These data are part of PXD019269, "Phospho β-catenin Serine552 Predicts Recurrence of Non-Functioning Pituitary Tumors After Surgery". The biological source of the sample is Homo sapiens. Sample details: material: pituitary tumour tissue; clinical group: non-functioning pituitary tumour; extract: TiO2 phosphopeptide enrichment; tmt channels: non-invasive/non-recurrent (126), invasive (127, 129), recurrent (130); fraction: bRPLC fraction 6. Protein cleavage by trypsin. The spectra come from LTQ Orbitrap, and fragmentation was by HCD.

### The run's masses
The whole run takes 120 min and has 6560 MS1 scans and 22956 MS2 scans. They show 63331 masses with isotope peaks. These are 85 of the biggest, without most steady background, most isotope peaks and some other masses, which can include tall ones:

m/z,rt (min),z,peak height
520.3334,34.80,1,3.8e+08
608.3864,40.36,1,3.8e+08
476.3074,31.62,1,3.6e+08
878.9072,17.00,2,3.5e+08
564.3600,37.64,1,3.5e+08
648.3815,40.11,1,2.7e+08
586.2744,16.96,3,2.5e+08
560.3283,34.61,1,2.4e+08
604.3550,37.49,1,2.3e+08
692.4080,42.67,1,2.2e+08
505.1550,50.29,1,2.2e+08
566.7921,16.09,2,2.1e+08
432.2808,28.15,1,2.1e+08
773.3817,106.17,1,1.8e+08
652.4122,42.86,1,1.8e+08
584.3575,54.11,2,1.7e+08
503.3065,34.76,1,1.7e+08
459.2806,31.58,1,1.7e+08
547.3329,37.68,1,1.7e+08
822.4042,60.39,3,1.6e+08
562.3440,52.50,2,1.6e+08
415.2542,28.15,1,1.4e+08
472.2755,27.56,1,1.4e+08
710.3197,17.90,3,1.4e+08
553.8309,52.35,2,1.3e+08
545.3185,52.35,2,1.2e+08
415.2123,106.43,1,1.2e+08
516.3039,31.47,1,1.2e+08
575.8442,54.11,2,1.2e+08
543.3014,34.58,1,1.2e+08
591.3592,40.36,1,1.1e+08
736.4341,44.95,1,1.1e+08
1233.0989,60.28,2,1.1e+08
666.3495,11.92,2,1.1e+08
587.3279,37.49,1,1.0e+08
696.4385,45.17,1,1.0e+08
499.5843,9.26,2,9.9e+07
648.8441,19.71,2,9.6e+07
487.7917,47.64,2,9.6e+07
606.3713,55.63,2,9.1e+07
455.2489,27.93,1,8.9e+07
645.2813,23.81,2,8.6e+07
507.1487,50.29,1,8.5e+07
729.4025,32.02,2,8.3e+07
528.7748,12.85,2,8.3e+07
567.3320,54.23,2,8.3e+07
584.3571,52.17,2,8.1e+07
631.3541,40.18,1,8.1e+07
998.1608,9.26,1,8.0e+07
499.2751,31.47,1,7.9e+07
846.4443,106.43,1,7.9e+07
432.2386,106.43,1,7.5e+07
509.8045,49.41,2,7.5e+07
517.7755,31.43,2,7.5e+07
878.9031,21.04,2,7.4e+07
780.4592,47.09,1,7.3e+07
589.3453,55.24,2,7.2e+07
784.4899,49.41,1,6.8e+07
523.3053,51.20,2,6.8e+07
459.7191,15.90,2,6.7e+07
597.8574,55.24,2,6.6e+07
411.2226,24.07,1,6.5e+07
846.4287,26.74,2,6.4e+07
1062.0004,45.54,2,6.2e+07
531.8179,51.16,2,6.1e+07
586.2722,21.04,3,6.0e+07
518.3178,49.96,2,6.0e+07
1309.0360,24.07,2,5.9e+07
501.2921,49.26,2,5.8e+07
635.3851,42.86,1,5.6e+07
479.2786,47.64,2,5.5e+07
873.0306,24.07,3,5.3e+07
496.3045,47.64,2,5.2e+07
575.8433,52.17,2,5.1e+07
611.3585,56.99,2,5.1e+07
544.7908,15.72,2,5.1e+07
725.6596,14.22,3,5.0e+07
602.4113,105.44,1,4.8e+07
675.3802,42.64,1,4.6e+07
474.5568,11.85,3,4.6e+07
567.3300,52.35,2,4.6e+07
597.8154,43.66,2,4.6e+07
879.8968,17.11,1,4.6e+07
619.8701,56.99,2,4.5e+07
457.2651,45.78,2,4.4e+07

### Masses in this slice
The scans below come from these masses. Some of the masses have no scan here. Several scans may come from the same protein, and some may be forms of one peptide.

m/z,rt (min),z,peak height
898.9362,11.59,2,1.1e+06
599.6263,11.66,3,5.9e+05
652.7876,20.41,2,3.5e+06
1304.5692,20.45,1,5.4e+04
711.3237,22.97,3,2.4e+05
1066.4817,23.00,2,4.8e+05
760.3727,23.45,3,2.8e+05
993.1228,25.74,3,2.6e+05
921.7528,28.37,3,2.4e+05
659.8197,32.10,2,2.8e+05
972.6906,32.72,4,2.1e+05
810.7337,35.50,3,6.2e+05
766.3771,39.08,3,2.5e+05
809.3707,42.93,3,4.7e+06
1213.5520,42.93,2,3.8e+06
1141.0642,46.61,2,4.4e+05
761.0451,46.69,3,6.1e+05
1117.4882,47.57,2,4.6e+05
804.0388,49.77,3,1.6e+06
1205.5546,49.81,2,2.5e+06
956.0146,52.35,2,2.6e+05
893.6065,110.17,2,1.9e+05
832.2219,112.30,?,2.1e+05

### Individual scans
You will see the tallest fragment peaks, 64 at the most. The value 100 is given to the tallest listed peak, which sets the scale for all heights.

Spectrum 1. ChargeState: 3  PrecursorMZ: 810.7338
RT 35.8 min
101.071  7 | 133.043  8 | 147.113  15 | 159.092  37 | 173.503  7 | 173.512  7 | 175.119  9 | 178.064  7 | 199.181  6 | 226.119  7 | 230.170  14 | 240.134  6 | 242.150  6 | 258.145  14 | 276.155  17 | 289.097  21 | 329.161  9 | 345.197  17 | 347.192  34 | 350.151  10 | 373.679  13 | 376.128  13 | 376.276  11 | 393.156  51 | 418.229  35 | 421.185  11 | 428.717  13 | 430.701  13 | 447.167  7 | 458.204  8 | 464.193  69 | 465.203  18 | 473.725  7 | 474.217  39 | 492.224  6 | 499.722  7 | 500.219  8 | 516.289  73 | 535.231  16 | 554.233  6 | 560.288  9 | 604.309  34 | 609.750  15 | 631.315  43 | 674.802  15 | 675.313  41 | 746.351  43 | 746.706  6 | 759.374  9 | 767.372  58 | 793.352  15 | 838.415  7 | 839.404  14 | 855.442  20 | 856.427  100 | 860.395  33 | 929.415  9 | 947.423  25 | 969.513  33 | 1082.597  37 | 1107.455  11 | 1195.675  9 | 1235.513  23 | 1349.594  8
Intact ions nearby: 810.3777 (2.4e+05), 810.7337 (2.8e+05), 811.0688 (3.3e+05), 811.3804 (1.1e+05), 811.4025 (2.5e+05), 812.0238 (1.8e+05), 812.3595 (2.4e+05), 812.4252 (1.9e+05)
Leading candidate: not identified

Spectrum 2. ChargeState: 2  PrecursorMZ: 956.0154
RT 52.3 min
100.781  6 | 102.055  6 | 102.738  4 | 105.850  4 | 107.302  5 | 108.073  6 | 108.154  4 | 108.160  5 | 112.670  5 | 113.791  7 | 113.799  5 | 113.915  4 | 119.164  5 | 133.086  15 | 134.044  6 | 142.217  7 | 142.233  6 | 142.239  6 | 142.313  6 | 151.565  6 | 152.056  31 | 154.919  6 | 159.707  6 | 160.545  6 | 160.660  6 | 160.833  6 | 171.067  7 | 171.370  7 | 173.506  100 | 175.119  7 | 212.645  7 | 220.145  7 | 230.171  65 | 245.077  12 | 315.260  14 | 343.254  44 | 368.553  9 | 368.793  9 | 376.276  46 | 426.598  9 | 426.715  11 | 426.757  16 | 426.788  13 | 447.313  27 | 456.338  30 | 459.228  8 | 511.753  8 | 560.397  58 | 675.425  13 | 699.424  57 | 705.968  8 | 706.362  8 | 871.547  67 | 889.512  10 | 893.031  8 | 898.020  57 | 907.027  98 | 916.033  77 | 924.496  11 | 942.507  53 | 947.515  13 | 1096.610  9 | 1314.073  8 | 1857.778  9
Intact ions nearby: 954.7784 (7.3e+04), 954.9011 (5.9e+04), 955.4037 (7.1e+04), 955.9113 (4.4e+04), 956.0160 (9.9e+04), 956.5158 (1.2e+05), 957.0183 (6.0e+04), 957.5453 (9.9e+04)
Leading candidate: [TMT6plex]-LLQDSSS[Phospho]PVDLAK[TMT6plex]
Reliability: toss-up
Runners-up: [TMT6plex]-LLQDS[Phospho]SSPVDLAK[TMT6plex], long shot; [TMT6plex]-LLQDSS[Phospho]SPVDLAK[TMT6plex], long shot
Matched peaks, assuming the first: 907.027 = precursor-98^2, 871.547 = y(6), 230.171 = tag ion, 560.397 = y(3), 699.424 = b(4), 942.507 = b(7)-98, 376.276 = y(1), 343.254 = b(1), 456.338 = b(2), 447.313 = y(2), 315.260 = a(1), 675.425 = y(4)

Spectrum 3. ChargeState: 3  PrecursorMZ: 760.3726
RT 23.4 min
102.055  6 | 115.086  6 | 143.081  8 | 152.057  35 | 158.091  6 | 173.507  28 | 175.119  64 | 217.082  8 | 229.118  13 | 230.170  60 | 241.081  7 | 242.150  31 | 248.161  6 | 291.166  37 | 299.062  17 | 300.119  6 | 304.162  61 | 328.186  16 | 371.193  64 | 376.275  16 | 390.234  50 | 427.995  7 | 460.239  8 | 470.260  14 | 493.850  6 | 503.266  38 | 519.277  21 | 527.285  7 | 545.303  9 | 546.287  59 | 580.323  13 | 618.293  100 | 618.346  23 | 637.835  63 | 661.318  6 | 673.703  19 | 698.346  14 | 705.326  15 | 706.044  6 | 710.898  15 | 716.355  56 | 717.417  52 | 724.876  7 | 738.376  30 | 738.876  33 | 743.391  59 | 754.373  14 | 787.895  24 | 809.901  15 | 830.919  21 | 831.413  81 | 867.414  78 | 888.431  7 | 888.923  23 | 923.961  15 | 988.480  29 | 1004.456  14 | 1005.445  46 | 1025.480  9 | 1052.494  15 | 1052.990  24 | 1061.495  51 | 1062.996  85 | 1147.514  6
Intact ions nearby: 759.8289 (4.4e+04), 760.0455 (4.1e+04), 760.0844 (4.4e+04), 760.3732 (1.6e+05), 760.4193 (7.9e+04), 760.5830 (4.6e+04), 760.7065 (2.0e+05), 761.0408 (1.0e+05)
Leading candidate: [TMT6plex]-GTDDSPK[TMT6plex]DSQEDLQ[Deamidated]ER
Reliability: near certain
Matched peaks: 618.293 = b(4), 831.413 = y(12)^2, 867.414 = b(12)^2, 175.119 = y(1), 637.835 = b(8)^2, 304.162 = y(2), 230.170 = tag ion, 546.287 = y(4), 1005.445 = y(8), 503.266 = b(3), 988.480 = b(14)^2, 1052.990 = b(15)^2, 787.895 = y(11)^2, 888.923 = y(13)^2, 923.961 = b(13)^2, 705.326 = b(5), 809.901 = b(11)^2, 754.373 = precursor-18^3, 580.323 = b(7)^2, 229.118 = internal DL, 217.082 = internal TD, 661.318 = y(5), 102.055 = immonium E, 300.119 = internal DSP, 158.091 = y(1)-17

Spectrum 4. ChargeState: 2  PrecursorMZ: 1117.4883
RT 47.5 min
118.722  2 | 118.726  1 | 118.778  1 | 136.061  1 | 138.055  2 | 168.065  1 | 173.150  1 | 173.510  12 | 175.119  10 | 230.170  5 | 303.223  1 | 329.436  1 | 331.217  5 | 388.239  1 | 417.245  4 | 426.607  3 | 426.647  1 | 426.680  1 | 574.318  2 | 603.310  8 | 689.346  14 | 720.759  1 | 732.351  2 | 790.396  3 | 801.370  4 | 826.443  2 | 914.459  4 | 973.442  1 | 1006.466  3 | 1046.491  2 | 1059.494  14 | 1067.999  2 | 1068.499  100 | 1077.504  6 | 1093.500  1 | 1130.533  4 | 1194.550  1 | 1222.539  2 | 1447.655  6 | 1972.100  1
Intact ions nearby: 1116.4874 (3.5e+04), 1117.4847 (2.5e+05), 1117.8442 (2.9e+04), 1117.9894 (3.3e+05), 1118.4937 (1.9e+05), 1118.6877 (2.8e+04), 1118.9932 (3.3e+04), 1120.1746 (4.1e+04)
Leading candidate: [TMT6plex]-TGWDTSESELS[Phospho]EGELER
Reliability: near certain
Matched peaks: 1068.499 = precursor-98^2, 689.346 = b(4), 175.119 = y(1), 603.310 = y(5), 1447.655 = y(13)-98, 230.170 = tag ion, 331.217 = b(1), 1130.533 = y(10)-98, 914.459 = y(8)-98, 801.370 = y(7)-98, 417.245 = y(3), 790.396 = b(5), 1006.466 = b(7), 1222.539 = b(9), 732.351 = y(6), 574.318 = b(3), 388.239 = b(2), 303.223 = a(1), 1093.500 = b(8), 1194.550 = a(9)

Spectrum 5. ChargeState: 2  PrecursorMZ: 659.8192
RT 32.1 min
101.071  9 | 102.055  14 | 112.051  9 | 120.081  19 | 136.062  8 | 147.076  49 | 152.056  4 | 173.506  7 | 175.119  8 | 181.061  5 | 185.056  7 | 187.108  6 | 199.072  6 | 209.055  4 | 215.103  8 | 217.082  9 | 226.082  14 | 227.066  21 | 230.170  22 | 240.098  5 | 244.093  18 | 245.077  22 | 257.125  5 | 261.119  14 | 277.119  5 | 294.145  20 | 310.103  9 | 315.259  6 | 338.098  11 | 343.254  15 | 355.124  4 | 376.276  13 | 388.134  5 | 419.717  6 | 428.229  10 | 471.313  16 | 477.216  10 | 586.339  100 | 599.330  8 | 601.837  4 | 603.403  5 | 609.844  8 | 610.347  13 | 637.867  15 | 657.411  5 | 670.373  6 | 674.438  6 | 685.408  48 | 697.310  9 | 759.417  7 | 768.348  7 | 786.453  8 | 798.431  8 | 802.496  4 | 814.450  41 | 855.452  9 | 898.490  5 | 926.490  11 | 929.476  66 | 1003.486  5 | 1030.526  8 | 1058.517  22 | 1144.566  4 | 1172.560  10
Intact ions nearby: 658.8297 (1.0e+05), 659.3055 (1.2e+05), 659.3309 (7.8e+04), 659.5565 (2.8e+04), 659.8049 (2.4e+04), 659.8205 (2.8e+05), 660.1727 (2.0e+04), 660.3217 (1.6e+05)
Leading candidate: [TMT6plex]-LQDVEDENQ
Reliability: near certain
Matched peaks: 586.339 = b(3), 929.476 = b(6), 147.076 = y(1), 685.408 = b(4), 814.450 = b(5), 245.077 = internal ED, 1058.517 = b(7), 230.170 = tag ion, 227.066 = internal ED-18, 244.093 = y(2)-17, 471.313 = b(2), 343.254 = b(1), 261.119 = y(2), 102.055 = immonium E, 1172.560 = b(8), 217.082 = internal ED-28, 101.071 = immonium Q, 786.453 = a(5), 1030.526 = a(7), 215.103 = internal DV, 315.259 = a(1), 187.108 = internal DV-28, 657.411 = a(4), 1144.566 = a(8)

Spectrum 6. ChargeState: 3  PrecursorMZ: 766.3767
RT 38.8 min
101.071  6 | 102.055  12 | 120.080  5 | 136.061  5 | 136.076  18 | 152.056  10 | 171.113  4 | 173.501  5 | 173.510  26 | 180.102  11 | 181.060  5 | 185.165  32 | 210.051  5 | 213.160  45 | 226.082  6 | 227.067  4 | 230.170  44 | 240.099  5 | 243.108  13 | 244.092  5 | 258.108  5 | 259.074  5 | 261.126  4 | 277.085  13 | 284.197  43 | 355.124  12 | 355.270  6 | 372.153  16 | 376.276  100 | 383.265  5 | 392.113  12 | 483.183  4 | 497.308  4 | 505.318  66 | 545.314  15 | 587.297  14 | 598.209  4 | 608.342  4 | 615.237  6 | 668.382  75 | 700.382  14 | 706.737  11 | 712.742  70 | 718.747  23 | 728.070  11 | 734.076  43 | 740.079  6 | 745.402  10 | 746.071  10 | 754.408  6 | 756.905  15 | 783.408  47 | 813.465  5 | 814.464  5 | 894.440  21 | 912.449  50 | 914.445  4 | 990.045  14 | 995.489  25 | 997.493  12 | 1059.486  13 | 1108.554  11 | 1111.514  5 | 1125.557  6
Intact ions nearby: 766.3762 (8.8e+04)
Leading candidate: VLAVNQENEQLM[Oxidation]EDYEK[TMT6plex]
Reliability: near certain
Matched peaks: 376.276 = y(1), 668.382 = y(3), 505.318 = y(2), 912.449 = y(5), 783.408 = y(4), 213.160 = b(2), 230.170 = tag ion, 284.197 = b(3), 185.165 = a(2), 995.489 = y(6)-64, 894.440 = y(5)-18, 136.076 = immonium Y, 372.153 = internal NQE, 243.108 = internal NQ, 277.085 = internal M[Oxidation]E, 1059.486 = y(6), 997.493 = b(9), 102.055 = immonium E, 392.113 = internal M[Oxidation]ED, 355.270 = a(4), 226.082 = internal EN-18, 754.408 = b(7), 1125.557 = b(10), 101.071 = immonium Q, 259.074 = internal M[Oxidation]E-18, 244.092 = internal EN, 383.265 = b(4), 258.108 = internal QE, 240.099 = internal QE-18, 171.113 = internal AV, 608.342 = b(6)-17, 261.126 = internal LM[Oxidation], 497.308 = b(5)

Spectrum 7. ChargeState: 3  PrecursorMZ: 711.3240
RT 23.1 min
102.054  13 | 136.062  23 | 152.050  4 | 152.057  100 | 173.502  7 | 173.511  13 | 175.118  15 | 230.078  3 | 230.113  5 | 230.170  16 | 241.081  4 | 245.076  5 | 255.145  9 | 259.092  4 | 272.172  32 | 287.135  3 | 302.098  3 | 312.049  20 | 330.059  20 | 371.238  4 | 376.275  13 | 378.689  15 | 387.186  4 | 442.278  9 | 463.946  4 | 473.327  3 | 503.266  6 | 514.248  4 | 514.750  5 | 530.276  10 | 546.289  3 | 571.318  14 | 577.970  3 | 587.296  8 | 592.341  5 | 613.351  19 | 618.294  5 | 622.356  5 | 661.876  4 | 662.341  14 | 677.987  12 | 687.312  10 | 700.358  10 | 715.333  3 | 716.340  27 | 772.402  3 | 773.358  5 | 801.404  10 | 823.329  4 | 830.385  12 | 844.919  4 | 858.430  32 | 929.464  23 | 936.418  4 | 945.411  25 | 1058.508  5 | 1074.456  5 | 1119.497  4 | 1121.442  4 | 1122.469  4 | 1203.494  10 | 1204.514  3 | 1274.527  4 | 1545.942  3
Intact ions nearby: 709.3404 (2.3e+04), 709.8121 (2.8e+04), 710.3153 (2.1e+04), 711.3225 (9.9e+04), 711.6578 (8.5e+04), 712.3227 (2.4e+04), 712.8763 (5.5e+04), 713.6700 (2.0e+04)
Leading candidate: [TMT6plex]-ANDGEGGDEEAGTEEAVPR
Reliability: near certain
Matched peaks: 272.172 = y(2), 858.430 = y(8), 716.340 = b(5), 945.411 = b(8), 929.464 = y(9), 230.170 = tag ion, 175.118 = y(1), 571.318 = y(5), 102.054 = immonium E, 830.385 = b(7), 530.276 = b(3), 700.358 = y(6), 801.404 = y(7), 1203.494 = b(10), 442.278 = y(4), 255.145 = y(2)-17, 587.296 = b(4), 1058.508 = y(10), 230.113 = internal AGT, 773.358 = b(6), 1074.456 = b(9), 1274.527 = b(11), 371.238 = y(3), 302.098 = internal DGE, 230.078 = internal GGD

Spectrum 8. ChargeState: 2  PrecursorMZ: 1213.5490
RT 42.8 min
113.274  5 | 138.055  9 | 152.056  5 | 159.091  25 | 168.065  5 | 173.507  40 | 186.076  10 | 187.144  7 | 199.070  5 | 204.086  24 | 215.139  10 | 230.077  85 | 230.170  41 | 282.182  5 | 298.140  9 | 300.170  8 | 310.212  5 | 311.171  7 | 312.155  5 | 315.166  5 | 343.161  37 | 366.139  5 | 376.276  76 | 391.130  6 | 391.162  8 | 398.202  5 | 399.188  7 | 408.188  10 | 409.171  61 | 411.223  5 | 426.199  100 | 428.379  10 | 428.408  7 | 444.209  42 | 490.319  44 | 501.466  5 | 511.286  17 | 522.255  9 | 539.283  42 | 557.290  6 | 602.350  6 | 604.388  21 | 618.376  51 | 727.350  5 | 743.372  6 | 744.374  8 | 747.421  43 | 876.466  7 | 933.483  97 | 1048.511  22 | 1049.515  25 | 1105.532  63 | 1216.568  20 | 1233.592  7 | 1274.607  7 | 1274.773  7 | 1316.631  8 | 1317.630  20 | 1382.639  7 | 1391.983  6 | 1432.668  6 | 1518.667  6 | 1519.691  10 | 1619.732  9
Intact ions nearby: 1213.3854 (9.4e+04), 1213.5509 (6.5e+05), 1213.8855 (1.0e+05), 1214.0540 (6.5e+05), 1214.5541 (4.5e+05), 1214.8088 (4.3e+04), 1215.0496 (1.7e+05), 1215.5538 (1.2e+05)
Leading candidate: DNLTLWTSDM[Oxidation]QGDGEEQNK[TMT6plex]
Reliability: near certain
Matched peaks: 426.199 = b(4)-18, 933.483 = y(6), 230.077 = b(2), 376.276 = y(1), 1105.532 = y(8), 618.376 = y(3), 490.319 = y(2), 747.421 = y(4), 539.283 = b(5)-18, 444.209 = b(4), 230.170 = tag ion, 343.161 = b(3), 1049.515 = y(7) M+1, 159.091 = immonium W, 1048.511 = y(7), 1216.568 = y(9)-17, 215.139 = internal LT, 1619.732 = y(13)-64, 300.170 = internal LW, 1316.631 = y(10)-64, 876.466 = y(5), 187.144 = internal LT-28, 1233.592 = y(9), 557.290 = b(5), 743.372 = b(6), 391.130 = internal DM[Oxidation]Q, 315.166 = a(3)

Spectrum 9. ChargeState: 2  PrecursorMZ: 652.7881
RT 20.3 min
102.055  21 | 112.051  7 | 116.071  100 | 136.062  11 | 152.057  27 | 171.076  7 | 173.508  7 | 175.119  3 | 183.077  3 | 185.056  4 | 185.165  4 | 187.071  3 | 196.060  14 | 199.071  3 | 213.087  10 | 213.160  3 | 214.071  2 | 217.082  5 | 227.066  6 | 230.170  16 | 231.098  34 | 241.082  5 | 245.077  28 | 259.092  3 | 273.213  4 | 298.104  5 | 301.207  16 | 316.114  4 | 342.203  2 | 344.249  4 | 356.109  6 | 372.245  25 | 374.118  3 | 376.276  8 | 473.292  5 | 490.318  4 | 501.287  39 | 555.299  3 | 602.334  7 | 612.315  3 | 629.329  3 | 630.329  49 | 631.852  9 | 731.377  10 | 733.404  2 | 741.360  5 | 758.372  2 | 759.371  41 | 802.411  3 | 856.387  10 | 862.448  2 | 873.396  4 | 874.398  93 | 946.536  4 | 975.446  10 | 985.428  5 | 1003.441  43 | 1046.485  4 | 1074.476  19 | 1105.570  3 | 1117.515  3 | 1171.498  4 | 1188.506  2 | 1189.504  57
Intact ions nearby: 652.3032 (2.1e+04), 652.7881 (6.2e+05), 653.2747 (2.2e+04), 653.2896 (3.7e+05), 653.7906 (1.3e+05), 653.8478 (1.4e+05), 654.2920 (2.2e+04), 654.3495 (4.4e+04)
Leading candidate: [TMT6plex]-AAEEEDEADP
Reliability: near certain
Matched peaks: 116.071 = y(1), 874.398 = b(6), 1189.504 = b(9), 630.329 = b(4), 1003.441 = b(7), 759.371 = b(5), 501.287 = b(3), 231.098 = y(2), 245.077 = internal ED, 372.245 = b(2), 102.055 = immonium E, 1074.476 = b(8), 301.207 = b(1), 230.170 = tag ion, 213.087 = y(2)-18, 975.446 = a(7), 731.377 = a(5), 856.387 = b(6)-18, 602.334 = a(4), 227.066 = internal ED-18, 356.109 = internal EED-18, 217.082 = internal ED-28, 241.082 = internal EE-18, 741.360 = b(5)-18, 473.292 = a(3), 298.104 = internal DEA-18, 985.428 = b(7)-18, 1046.485 = a(8), 344.249 = a(2), 1171.498 = b(9)-18, 316.114 = internal DEA, 273.213 = a(1), 374.118 = internal EED, 612.315 = b(4)-18, 187.071 = internal AD, 259.092 = internal EE

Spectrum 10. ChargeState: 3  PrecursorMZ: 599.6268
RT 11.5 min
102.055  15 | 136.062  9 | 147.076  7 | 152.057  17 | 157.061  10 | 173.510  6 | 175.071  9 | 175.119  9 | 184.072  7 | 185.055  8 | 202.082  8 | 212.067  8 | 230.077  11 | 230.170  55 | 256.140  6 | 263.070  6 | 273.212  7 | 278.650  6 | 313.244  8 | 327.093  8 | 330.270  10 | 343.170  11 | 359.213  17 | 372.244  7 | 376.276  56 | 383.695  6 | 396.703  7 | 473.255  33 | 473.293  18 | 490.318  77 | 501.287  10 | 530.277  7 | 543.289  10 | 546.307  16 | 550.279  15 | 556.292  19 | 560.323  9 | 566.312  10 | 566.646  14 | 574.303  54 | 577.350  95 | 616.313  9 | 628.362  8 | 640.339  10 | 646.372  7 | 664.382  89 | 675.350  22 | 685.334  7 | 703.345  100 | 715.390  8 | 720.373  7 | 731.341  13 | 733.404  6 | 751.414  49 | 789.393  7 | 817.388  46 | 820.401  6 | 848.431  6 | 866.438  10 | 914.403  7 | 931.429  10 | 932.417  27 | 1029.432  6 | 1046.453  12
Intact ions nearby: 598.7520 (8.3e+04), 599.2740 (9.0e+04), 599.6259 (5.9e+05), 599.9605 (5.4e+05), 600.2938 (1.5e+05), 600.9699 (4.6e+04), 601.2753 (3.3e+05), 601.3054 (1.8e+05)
Leading candidate: [TMT6plex]-ENTENNN[Deamidated]SSSNK[TMT6plex]
Reliability: likely
Runners-up: [TMT6plex]-ENTENN[Deamidated]NSSSNK[TMT6plex], long shot
Matched peaks, assuming the first: 703.345 = b(4), 577.350 = y(3), 664.382 = y(4), 490.318 = y(2), 376.276 = y(1), 230.170 = tag ion, 574.303 = b(3), 751.414 = y(5), 817.388 = b(5), 473.255 = b(2), 675.350 = a(4), 556.292 = b(3)-18, 473.293 = y(2)-17, 359.213 = b(1), 546.307 = a(3), 102.055 = immonium E, 1046.453 = b(7), 230.077 = internal NN[Deamidated], 931.429 = b(6), 157.061 = internal SS-18, 866.438 = y(6), 560.323 = y(3)-17, 175.071 = internal SS, 202.082 = internal SN, 685.334 = b(4)-18, 147.076 = internal SS-28, 789.393 = a(5), 184.072 = internal SN-18, 646.372 = y(4)-18, 914.403 = b(6)-17, 1029.432 = b(7)-17, 848.431 = y(6)-18, 733.404 = y(5)-18

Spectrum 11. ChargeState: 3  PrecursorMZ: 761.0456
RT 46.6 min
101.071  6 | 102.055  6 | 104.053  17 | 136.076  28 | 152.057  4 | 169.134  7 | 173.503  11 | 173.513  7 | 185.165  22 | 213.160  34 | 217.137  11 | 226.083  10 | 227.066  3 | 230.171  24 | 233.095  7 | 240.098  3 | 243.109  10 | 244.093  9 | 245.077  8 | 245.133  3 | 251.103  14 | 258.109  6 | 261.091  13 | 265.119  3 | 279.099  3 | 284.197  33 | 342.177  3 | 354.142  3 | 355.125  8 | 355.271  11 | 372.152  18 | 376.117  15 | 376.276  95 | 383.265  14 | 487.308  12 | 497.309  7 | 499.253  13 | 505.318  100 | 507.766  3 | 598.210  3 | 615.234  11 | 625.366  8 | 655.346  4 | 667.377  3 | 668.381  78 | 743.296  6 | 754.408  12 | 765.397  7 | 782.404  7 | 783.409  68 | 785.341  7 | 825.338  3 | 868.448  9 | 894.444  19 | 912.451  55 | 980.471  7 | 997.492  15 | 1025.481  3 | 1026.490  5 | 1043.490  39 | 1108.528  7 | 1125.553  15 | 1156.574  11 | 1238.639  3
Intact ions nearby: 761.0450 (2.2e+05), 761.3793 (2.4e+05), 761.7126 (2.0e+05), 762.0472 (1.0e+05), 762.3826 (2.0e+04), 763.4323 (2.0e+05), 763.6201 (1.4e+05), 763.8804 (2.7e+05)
Relative to scan 6, the neutral mass is about 15.99 Da lighter. Shared peaks include that scan's b(7), b(9), b(10), y(1), y(2), y(3), y(4) and y(5). Moved by the same mass: that scan's y(6) to 1043.490.
Leading candidate: VLAVNQENEQLMEDYEK[TMT6plex]
Reliability: near certain
Matched peaks: 505.318 = y(2), 376.276 = y(1), 668.381 = y(3), 783.409 = y(4), 912.451 = y(5), 1043.490 = y(6), 213.160 = b(2), 284.197 = b(3), 136.076 = immonium Y, 230.171 = tag ion, 185.165 = a(2), 894.444 = y(5)-18, 372.152 = internal NQE, 104.053 = immonium M, 1125.553 = b(10), 997.492 = b(9), 376.117 = internal MED, 251.103 = internal DY-28, 383.265 = b(4), 261.091 = internal ME, 754.408 = b(7), 487.308 = y(2)-18, 355.271 = a(4), 217.137 = internal LM-28, 1156.574 = y(7), 226.083 = internal EN-18, 243.109 = internal NQ, 244.093 = internal EN, 868.448 = b(8), 625.366 = b(6), 245.077 = internal ED, 233.095 = internal ME-28, 497.309 = b(5), 980.471 = b(9)-17, 765.397 = y(4)-18, 1108.528 = b(10)-17, 258.109 = internal QE, 102.055 = immonium E, 101.071 = immonium Q, 354.142 = internal NQE-18, 1238.639 = b(11), 240.098 = internal QE-18, 279.099 = internal DY, 245.133 = internal LM, 1025.481 = y(6)-18, 227.066 = internal ED-18, 342.177 = internal VNQ

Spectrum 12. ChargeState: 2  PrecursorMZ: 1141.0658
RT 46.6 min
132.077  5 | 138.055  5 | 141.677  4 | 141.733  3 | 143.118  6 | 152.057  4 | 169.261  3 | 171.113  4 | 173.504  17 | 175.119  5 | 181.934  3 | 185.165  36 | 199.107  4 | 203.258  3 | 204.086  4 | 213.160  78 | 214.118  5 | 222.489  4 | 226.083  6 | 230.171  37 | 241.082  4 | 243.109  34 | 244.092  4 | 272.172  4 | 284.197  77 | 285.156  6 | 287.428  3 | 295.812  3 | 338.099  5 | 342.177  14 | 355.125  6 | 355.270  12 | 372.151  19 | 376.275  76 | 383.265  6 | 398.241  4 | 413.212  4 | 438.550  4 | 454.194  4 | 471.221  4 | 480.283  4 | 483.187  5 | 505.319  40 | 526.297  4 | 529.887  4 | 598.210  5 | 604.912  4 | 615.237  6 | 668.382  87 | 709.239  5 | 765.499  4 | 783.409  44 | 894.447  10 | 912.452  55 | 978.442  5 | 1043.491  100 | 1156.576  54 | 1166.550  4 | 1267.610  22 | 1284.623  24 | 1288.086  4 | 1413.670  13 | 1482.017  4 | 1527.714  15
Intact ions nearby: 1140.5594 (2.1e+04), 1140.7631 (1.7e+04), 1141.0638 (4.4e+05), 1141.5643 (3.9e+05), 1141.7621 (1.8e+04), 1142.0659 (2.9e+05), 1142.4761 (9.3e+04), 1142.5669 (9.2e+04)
The same neutral mass as scan 11, in a different charge state and at about the same time. Recurring here: scan 11's b(4), y(1), y(2), y(3), y(4), y(5), y(6) and y(7).
Leading candidate: VLAVNQENEQLMEDYEK[TMT6plex]
Reliability: near certain
Matched peaks: 1043.491 = y(6), 668.382 = y(3), 213.160 = b(2), 284.197 = b(3), 376.275 = y(1), 912.452 = y(5), 1156.576 = y(7), 783.409 = y(4), 505.319 = y(2), 230.171 = tag ion, 185.165 = a(2), 243.109 = internal NQ, 1284.623 = y(8), 1267.610 = y(8)-17, 372.151 = internal NQE, 1527.714 = y(10), 342.177 = internal VNQ, 1413.670 = y(9), 355.270 = a(4), 894.447 = y(5)-18, 143.118 = internal AV-28, 383.265 = b(4), 226.083 = internal EN-18, 285.156 = internal AVN, 214.118 = internal VN, 398.241 = internal LAVN, 480.283 = b(5)-17, 413.212 = internal AVNQ, 244.092 = internal EN, 171.113 = internal AV, 471.221 = internal VNQE

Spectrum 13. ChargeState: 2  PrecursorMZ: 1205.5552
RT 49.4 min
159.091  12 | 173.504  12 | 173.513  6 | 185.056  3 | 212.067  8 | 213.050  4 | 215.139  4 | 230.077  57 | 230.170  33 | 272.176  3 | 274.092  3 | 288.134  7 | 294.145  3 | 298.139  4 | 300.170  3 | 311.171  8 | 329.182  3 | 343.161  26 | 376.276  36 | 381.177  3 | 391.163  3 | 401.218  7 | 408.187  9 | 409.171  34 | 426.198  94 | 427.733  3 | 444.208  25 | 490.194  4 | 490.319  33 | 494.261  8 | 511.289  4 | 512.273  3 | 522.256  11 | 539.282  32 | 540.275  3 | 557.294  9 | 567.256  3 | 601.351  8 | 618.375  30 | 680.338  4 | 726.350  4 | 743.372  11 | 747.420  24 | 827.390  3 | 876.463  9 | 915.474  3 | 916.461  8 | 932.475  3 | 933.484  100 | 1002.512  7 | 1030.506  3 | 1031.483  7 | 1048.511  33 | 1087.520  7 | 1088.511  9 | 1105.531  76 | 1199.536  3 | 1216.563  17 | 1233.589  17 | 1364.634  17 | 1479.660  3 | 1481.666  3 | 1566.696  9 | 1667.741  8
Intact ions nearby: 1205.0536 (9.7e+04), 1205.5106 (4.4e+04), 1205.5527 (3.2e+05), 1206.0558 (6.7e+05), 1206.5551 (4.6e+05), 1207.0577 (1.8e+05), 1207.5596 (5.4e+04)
Compared with scan 8, the neutral mass is about 15.99 Da lighter. The peaks in common include that scan's y(2), y(3), y(4), y(5), y(6), y(7), y(8) and y(9).
Leading candidate: DNLTLWTSDMQGDGEEQNK[TMT6plex]
Reliability: near certain
Matched peaks: 933.484 = y(6), 426.198 = b(4)-18, 1105.531 = y(8), 230.077 = b(2), 376.276 = y(1), 490.319 = y(2), 1048.511 = y(7), 230.170 = tag ion, 539.282 = b(5)-18, 618.375 = y(3), 343.161 = b(3), 444.208 = b(4), 747.420 = y(4), 1364.634 = y(10), 1216.563 = y(9)-17, 1233.589 = y(9), 159.091 = immonium W, 743.372 = b(6), 1088.511 = y(8)-17, 1566.696 = y(12), 557.294 = b(5), 876.463 = y(5), 311.171 = internal NLT-18, 916.461 = y(6)-17, 1667.741 = y(13), 212.067 = b(2)-18, 601.351 = y(3)-17, 1031.483 = y(7)-17, 1087.520 = y(8)-18, 288.134 = internal WT, 401.218 = internal TLW, 215.139 = internal LT, 490.194 = internal WTSD, 726.350 = b(6)-17, 213.050 = b(2)-17, 1479.660 = y(11), 1030.506 = y(7)-18, 827.390 = b(7)-17, 300.170 = internal LW, 915.474 = y(6)-18, 272.176 = internal LW-28, 329.182 = internal NLT

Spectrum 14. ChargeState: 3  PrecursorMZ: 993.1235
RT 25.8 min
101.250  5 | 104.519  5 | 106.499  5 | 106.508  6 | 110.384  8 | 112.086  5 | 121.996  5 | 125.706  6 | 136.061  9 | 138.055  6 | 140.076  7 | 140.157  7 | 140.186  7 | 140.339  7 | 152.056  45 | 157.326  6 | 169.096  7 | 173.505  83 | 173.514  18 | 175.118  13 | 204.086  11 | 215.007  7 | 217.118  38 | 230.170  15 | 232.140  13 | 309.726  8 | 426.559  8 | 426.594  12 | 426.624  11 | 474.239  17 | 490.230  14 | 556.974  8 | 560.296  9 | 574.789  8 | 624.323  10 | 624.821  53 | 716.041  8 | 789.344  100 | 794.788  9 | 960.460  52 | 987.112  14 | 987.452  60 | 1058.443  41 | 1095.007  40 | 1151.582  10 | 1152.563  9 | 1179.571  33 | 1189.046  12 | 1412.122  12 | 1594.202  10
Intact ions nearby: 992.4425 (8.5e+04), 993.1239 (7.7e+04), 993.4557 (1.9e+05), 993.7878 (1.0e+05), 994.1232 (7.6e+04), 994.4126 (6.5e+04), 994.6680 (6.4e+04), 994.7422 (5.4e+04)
Leading candidate: [TMT6plex]-EDEGEPGDEGQLEDEGSQEK[TMT6plex]Q[Deamidated]GR
Reliability: toss-up
Runners-up: [TMT6plex]-EDEGEPGDEGQLEDEGSQ[Deamidated]EK[TMT6plex]QGR, long shot; [TMT6plex]-EDEGEPGDEGQ[Deamidated]LEDEGSQEK[TMT6plex]QGR, long shot
Matched peaks, assuming the first: 789.344 = b(5), 987.452 = precursor-17^3, 624.821 = y(9)^2, 960.460 = y(15)^2, 1058.443 = b(8), 1095.007 = y(18)^2, 474.239 = b(2), 230.170 = tag ion, 987.112 = precursor-18^3, 175.118 = y(1), 232.140 = y(2), 560.296 = y(8)^2, 112.086 = immonium R-17

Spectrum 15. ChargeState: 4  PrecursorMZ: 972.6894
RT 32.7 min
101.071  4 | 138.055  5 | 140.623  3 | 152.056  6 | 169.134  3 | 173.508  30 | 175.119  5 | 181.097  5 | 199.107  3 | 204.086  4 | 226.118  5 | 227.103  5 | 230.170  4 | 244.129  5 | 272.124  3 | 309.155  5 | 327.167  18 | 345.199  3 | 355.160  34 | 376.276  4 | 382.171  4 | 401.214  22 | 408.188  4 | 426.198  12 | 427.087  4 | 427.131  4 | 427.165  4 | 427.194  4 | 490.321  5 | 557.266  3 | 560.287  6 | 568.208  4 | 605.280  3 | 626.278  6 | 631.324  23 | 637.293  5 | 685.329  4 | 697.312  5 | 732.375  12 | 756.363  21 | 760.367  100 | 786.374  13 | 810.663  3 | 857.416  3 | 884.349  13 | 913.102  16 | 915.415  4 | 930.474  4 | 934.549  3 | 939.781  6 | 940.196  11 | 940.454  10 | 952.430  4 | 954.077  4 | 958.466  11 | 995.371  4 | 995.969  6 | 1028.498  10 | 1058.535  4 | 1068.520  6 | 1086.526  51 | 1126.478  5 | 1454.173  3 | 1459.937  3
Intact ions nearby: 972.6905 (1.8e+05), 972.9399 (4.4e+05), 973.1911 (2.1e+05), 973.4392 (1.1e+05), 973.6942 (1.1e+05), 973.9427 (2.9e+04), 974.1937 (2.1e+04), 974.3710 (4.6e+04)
Leading candidate: [TMT6plex]-DSQAEPTQPEQAAEAPAEGGPQTNQLETGASS[Phospho]PER
Reliability: very likely
Matched peaks: 760.367 = b(5), 1086.526 = b(8), 355.160 = internal QPE, 631.324 = b(4), 401.214 = y(3), 327.167 = internal PTQ, 786.374 = y(8)-98, 884.349 = y(8), 426.198 = internal QAEP, 732.375 = a(5), 958.466 = b(7), 940.454 = b(7)-18, 1028.498 = y(10)-98, 626.278 = internal PEQAAE, 1068.520 = b(8)-18, 560.287 = b(3), 226.118 = internal QP, 227.103 = internal EP, 1126.478 = y(10), 181.097 = internal PT-18, 309.155 = internal PTQ-18, 175.119 = y(1), 101.071 = immonium Q, 915.415 = y(9)-98, 685.329 = y(7)-98, 930.474 = a(7), 1058.535 = a(8), 568.208 = y(4), 230.170 = tag ion, 557.266 = y(5)-98, 199.107 = internal PT, 272.124 = internal AAE, 345.199 = b(1), 857.416 = b(6)

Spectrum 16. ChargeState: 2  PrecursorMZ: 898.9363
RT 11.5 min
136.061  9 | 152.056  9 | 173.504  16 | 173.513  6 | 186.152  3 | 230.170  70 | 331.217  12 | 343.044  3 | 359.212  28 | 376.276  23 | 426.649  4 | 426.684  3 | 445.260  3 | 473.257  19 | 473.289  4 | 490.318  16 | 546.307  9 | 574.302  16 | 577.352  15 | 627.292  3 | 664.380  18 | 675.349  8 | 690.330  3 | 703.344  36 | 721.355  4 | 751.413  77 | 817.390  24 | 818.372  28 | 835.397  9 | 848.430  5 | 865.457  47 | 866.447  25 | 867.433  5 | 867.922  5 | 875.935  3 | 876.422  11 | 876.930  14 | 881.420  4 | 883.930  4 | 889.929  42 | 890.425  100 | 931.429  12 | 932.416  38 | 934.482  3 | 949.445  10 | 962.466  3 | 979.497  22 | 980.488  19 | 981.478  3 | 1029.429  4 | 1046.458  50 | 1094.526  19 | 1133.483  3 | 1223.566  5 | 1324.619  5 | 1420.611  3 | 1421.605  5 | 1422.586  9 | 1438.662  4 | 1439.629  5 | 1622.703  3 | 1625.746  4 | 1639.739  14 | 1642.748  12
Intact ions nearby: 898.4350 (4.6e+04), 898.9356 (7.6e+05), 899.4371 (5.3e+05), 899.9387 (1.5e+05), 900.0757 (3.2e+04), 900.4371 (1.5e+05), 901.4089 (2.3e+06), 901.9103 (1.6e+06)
Leading candidate: [TMT6plex]-ENTENN[Deamidated]NSSSNK[TMT6plex]
Reliability: long shot
Runners-up: [TMT6plex]-ENTENNN[Deamidated]SSSNK[TMT6plex], long shot; [TMT6plex]-ENTEN[Deamidated]NNSSSNK[TMT6plex], long shot
Matched peaks, assuming the first: 890.425 = precursor-17^2, 751.413 = y(5), 230.170 = tag ion, 1046.458 = b(7), 865.457 = y(6), 889.929 = precursor-18^2, 932.416 = b(6), 703.344 = b(4), 359.212 = b(1), 817.390 = b(5), 376.276 = y(1), 980.488 = y(7), 473.257 = b(2), 1094.526 = y(8), 664.380 = y(4), 574.302 = b(3), 490.318 = y(2), 577.352 = y(3), 331.217 = a(1), 546.307 = a(3), 675.349 = a(4), 1223.566 = y(9), 1421.605 = b(11), 848.430 = y(6)-17, 1324.619 = y(10), 1029.429 = b(7)-17, 1438.662 = y(11), 473.289 = y(2)-17, 445.260 = a(2), 1133.483 = b(8), 962.466 = y(7)-18

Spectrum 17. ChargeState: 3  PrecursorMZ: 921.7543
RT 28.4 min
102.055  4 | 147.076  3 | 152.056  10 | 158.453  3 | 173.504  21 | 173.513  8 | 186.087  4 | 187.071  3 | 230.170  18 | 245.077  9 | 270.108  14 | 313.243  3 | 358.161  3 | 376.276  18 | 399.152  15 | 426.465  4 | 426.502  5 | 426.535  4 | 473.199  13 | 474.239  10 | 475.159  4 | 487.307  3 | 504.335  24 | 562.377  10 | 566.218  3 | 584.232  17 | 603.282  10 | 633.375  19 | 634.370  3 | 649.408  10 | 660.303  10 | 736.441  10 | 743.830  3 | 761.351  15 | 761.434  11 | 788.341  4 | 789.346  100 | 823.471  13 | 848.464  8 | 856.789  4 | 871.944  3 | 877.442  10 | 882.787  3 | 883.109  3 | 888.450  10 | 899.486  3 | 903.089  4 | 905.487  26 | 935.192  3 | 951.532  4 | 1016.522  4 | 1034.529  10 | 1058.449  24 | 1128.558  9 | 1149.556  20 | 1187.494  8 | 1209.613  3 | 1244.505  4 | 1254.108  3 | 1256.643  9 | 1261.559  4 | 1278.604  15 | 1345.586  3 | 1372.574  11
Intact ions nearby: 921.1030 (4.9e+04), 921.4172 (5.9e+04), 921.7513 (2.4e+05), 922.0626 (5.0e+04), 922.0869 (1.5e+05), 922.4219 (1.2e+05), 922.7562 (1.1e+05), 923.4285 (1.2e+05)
Leading candidate: [TMT6plex]-EDEGEPGDEGQLEDEGSQEK[TMT6plex]Q
Reliability: near certain
Matched peaks: 789.346 = b(5), 905.487 = y(6), 504.335 = y(2), 1058.449 = b(8), 1149.556 = y(8), 633.375 = y(3), 230.170 = tag ion, 584.232 = internal PGDEGQ, 761.351 = a(5), 399.152 = internal EPGD, 1278.604 = y(9), 270.108 = internal PGD, 1372.574 = b(11), 761.434 = y(4), 603.282 = b(3), 1034.529 = y(7), 474.239 = b(2), 660.303 = b(4), 245.077 = internal DE, 1187.494 = b(9), 848.464 = y(5), 186.087 = internal GQ, 1244.505 = b(10), 102.055 = immonium E, 1016.522 = y(7)-18, 358.161 = internal LED, 147.076 = y(1), 487.307 = y(2)-17, 187.071 = internal EG

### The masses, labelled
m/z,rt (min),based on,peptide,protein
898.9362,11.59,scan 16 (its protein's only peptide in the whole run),[TMT6plex]-ENTENN[Deamidated]NSSSNK[TMT6plex] (site uncertain),SIX1 (rests on one peptide)
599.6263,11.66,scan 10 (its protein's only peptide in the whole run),[TMT6plex]-ENTENNN[Deamidated]SSSNK[TMT6plex] (site uncertain),SIX1 (rests on one peptide)
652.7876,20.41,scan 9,[TMT6plex]-AAEEEDEADP,PTMS
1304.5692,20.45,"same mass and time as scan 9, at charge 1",[TMT6plex]-AAEEEDEADP,PTMS
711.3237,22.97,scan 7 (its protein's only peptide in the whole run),[TMT6plex]-ANDGEGGDEEAGTEEAVPR,CDC42EP4 (rests on one peptide)
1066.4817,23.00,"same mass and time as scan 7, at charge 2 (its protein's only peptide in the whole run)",[TMT6plex]-ANDGEGGDEEAGTEEAVPR,CDC42EP4 (rests on one peptide)
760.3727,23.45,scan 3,[TMT6plex]-GTDDSPK[TMT6plex]DSQEDLQ[Deamidated]ER,TCEAL3 (or a close relative)
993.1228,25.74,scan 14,[TMT6plex]-EDEGEPGDEGQLEDEGSQEK[TMT6plex]Q[Deamidated]GR (site uncertain),TCEAL3
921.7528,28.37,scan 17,[TMT6plex]-EDEGEPGDEGQLEDEGSQEK[TMT6plex]Q,TCEAL3
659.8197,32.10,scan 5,[TMT6plex]-LQDVEDENQ,YWHAE
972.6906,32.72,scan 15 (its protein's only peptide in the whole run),[TMT6plex]-DSQAEPTQPEQAAEAPAEGGPQTNQLETGASS[Phospho]PER,ZBTB20 (rests on one peptide)
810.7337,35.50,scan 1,unlabelled,-
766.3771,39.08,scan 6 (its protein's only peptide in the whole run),VLAVNQENEQLM[Oxidation]EDYEK[TMT6plex],ACTN1 (rests on one peptide)
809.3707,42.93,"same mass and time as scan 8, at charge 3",DNLTLWTSDM[Oxidation]QGDGEEQNK[TMT6plex],YWHAE
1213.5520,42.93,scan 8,DNLTLWTSDM[Oxidation]QGDGEEQNK[TMT6plex],YWHAE
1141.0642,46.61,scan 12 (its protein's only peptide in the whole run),VLAVNQENEQLMEDYEK[TMT6plex],ACTN1 (rests on one peptide)
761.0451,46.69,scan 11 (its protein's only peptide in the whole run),VLAVNQENEQLMEDYEK[TMT6plex],ACTN1 (rests on one peptide)
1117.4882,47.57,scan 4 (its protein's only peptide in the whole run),[TMT6plex]-TGWDTSESELS[Phospho]EGELER,PRPF40B (rests on one peptide)
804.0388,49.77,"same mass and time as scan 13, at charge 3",DNLTLWTSDMQGDGEEQNK[TMT6plex],YWHAE
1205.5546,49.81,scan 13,DNLTLWTSDMQGDGEEQNK[TMT6plex],YWHAE
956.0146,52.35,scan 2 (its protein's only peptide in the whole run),[TMT6plex]-LLQDSSS[Phospho]PVDLAK[TMT6plex] (site uncertain),NCOA2 (rests on one peptide)
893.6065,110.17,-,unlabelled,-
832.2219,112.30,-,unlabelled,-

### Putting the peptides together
- Scans 3, 14 and 17: 3 peptides of Transcription elongation factor A protein-like 3 (TCEAL3, Q969E4). These scans cover residues 49-71 and 117-132 of its 200 residues. 1 of the peptides could also come from a close relative.
- Scans 5, 8 and 13: 2 peptides of 14-3-3 protein epsilon (YWHAE, P62258). These scans cover residues 226-244 and 247-255 of its 255 residues.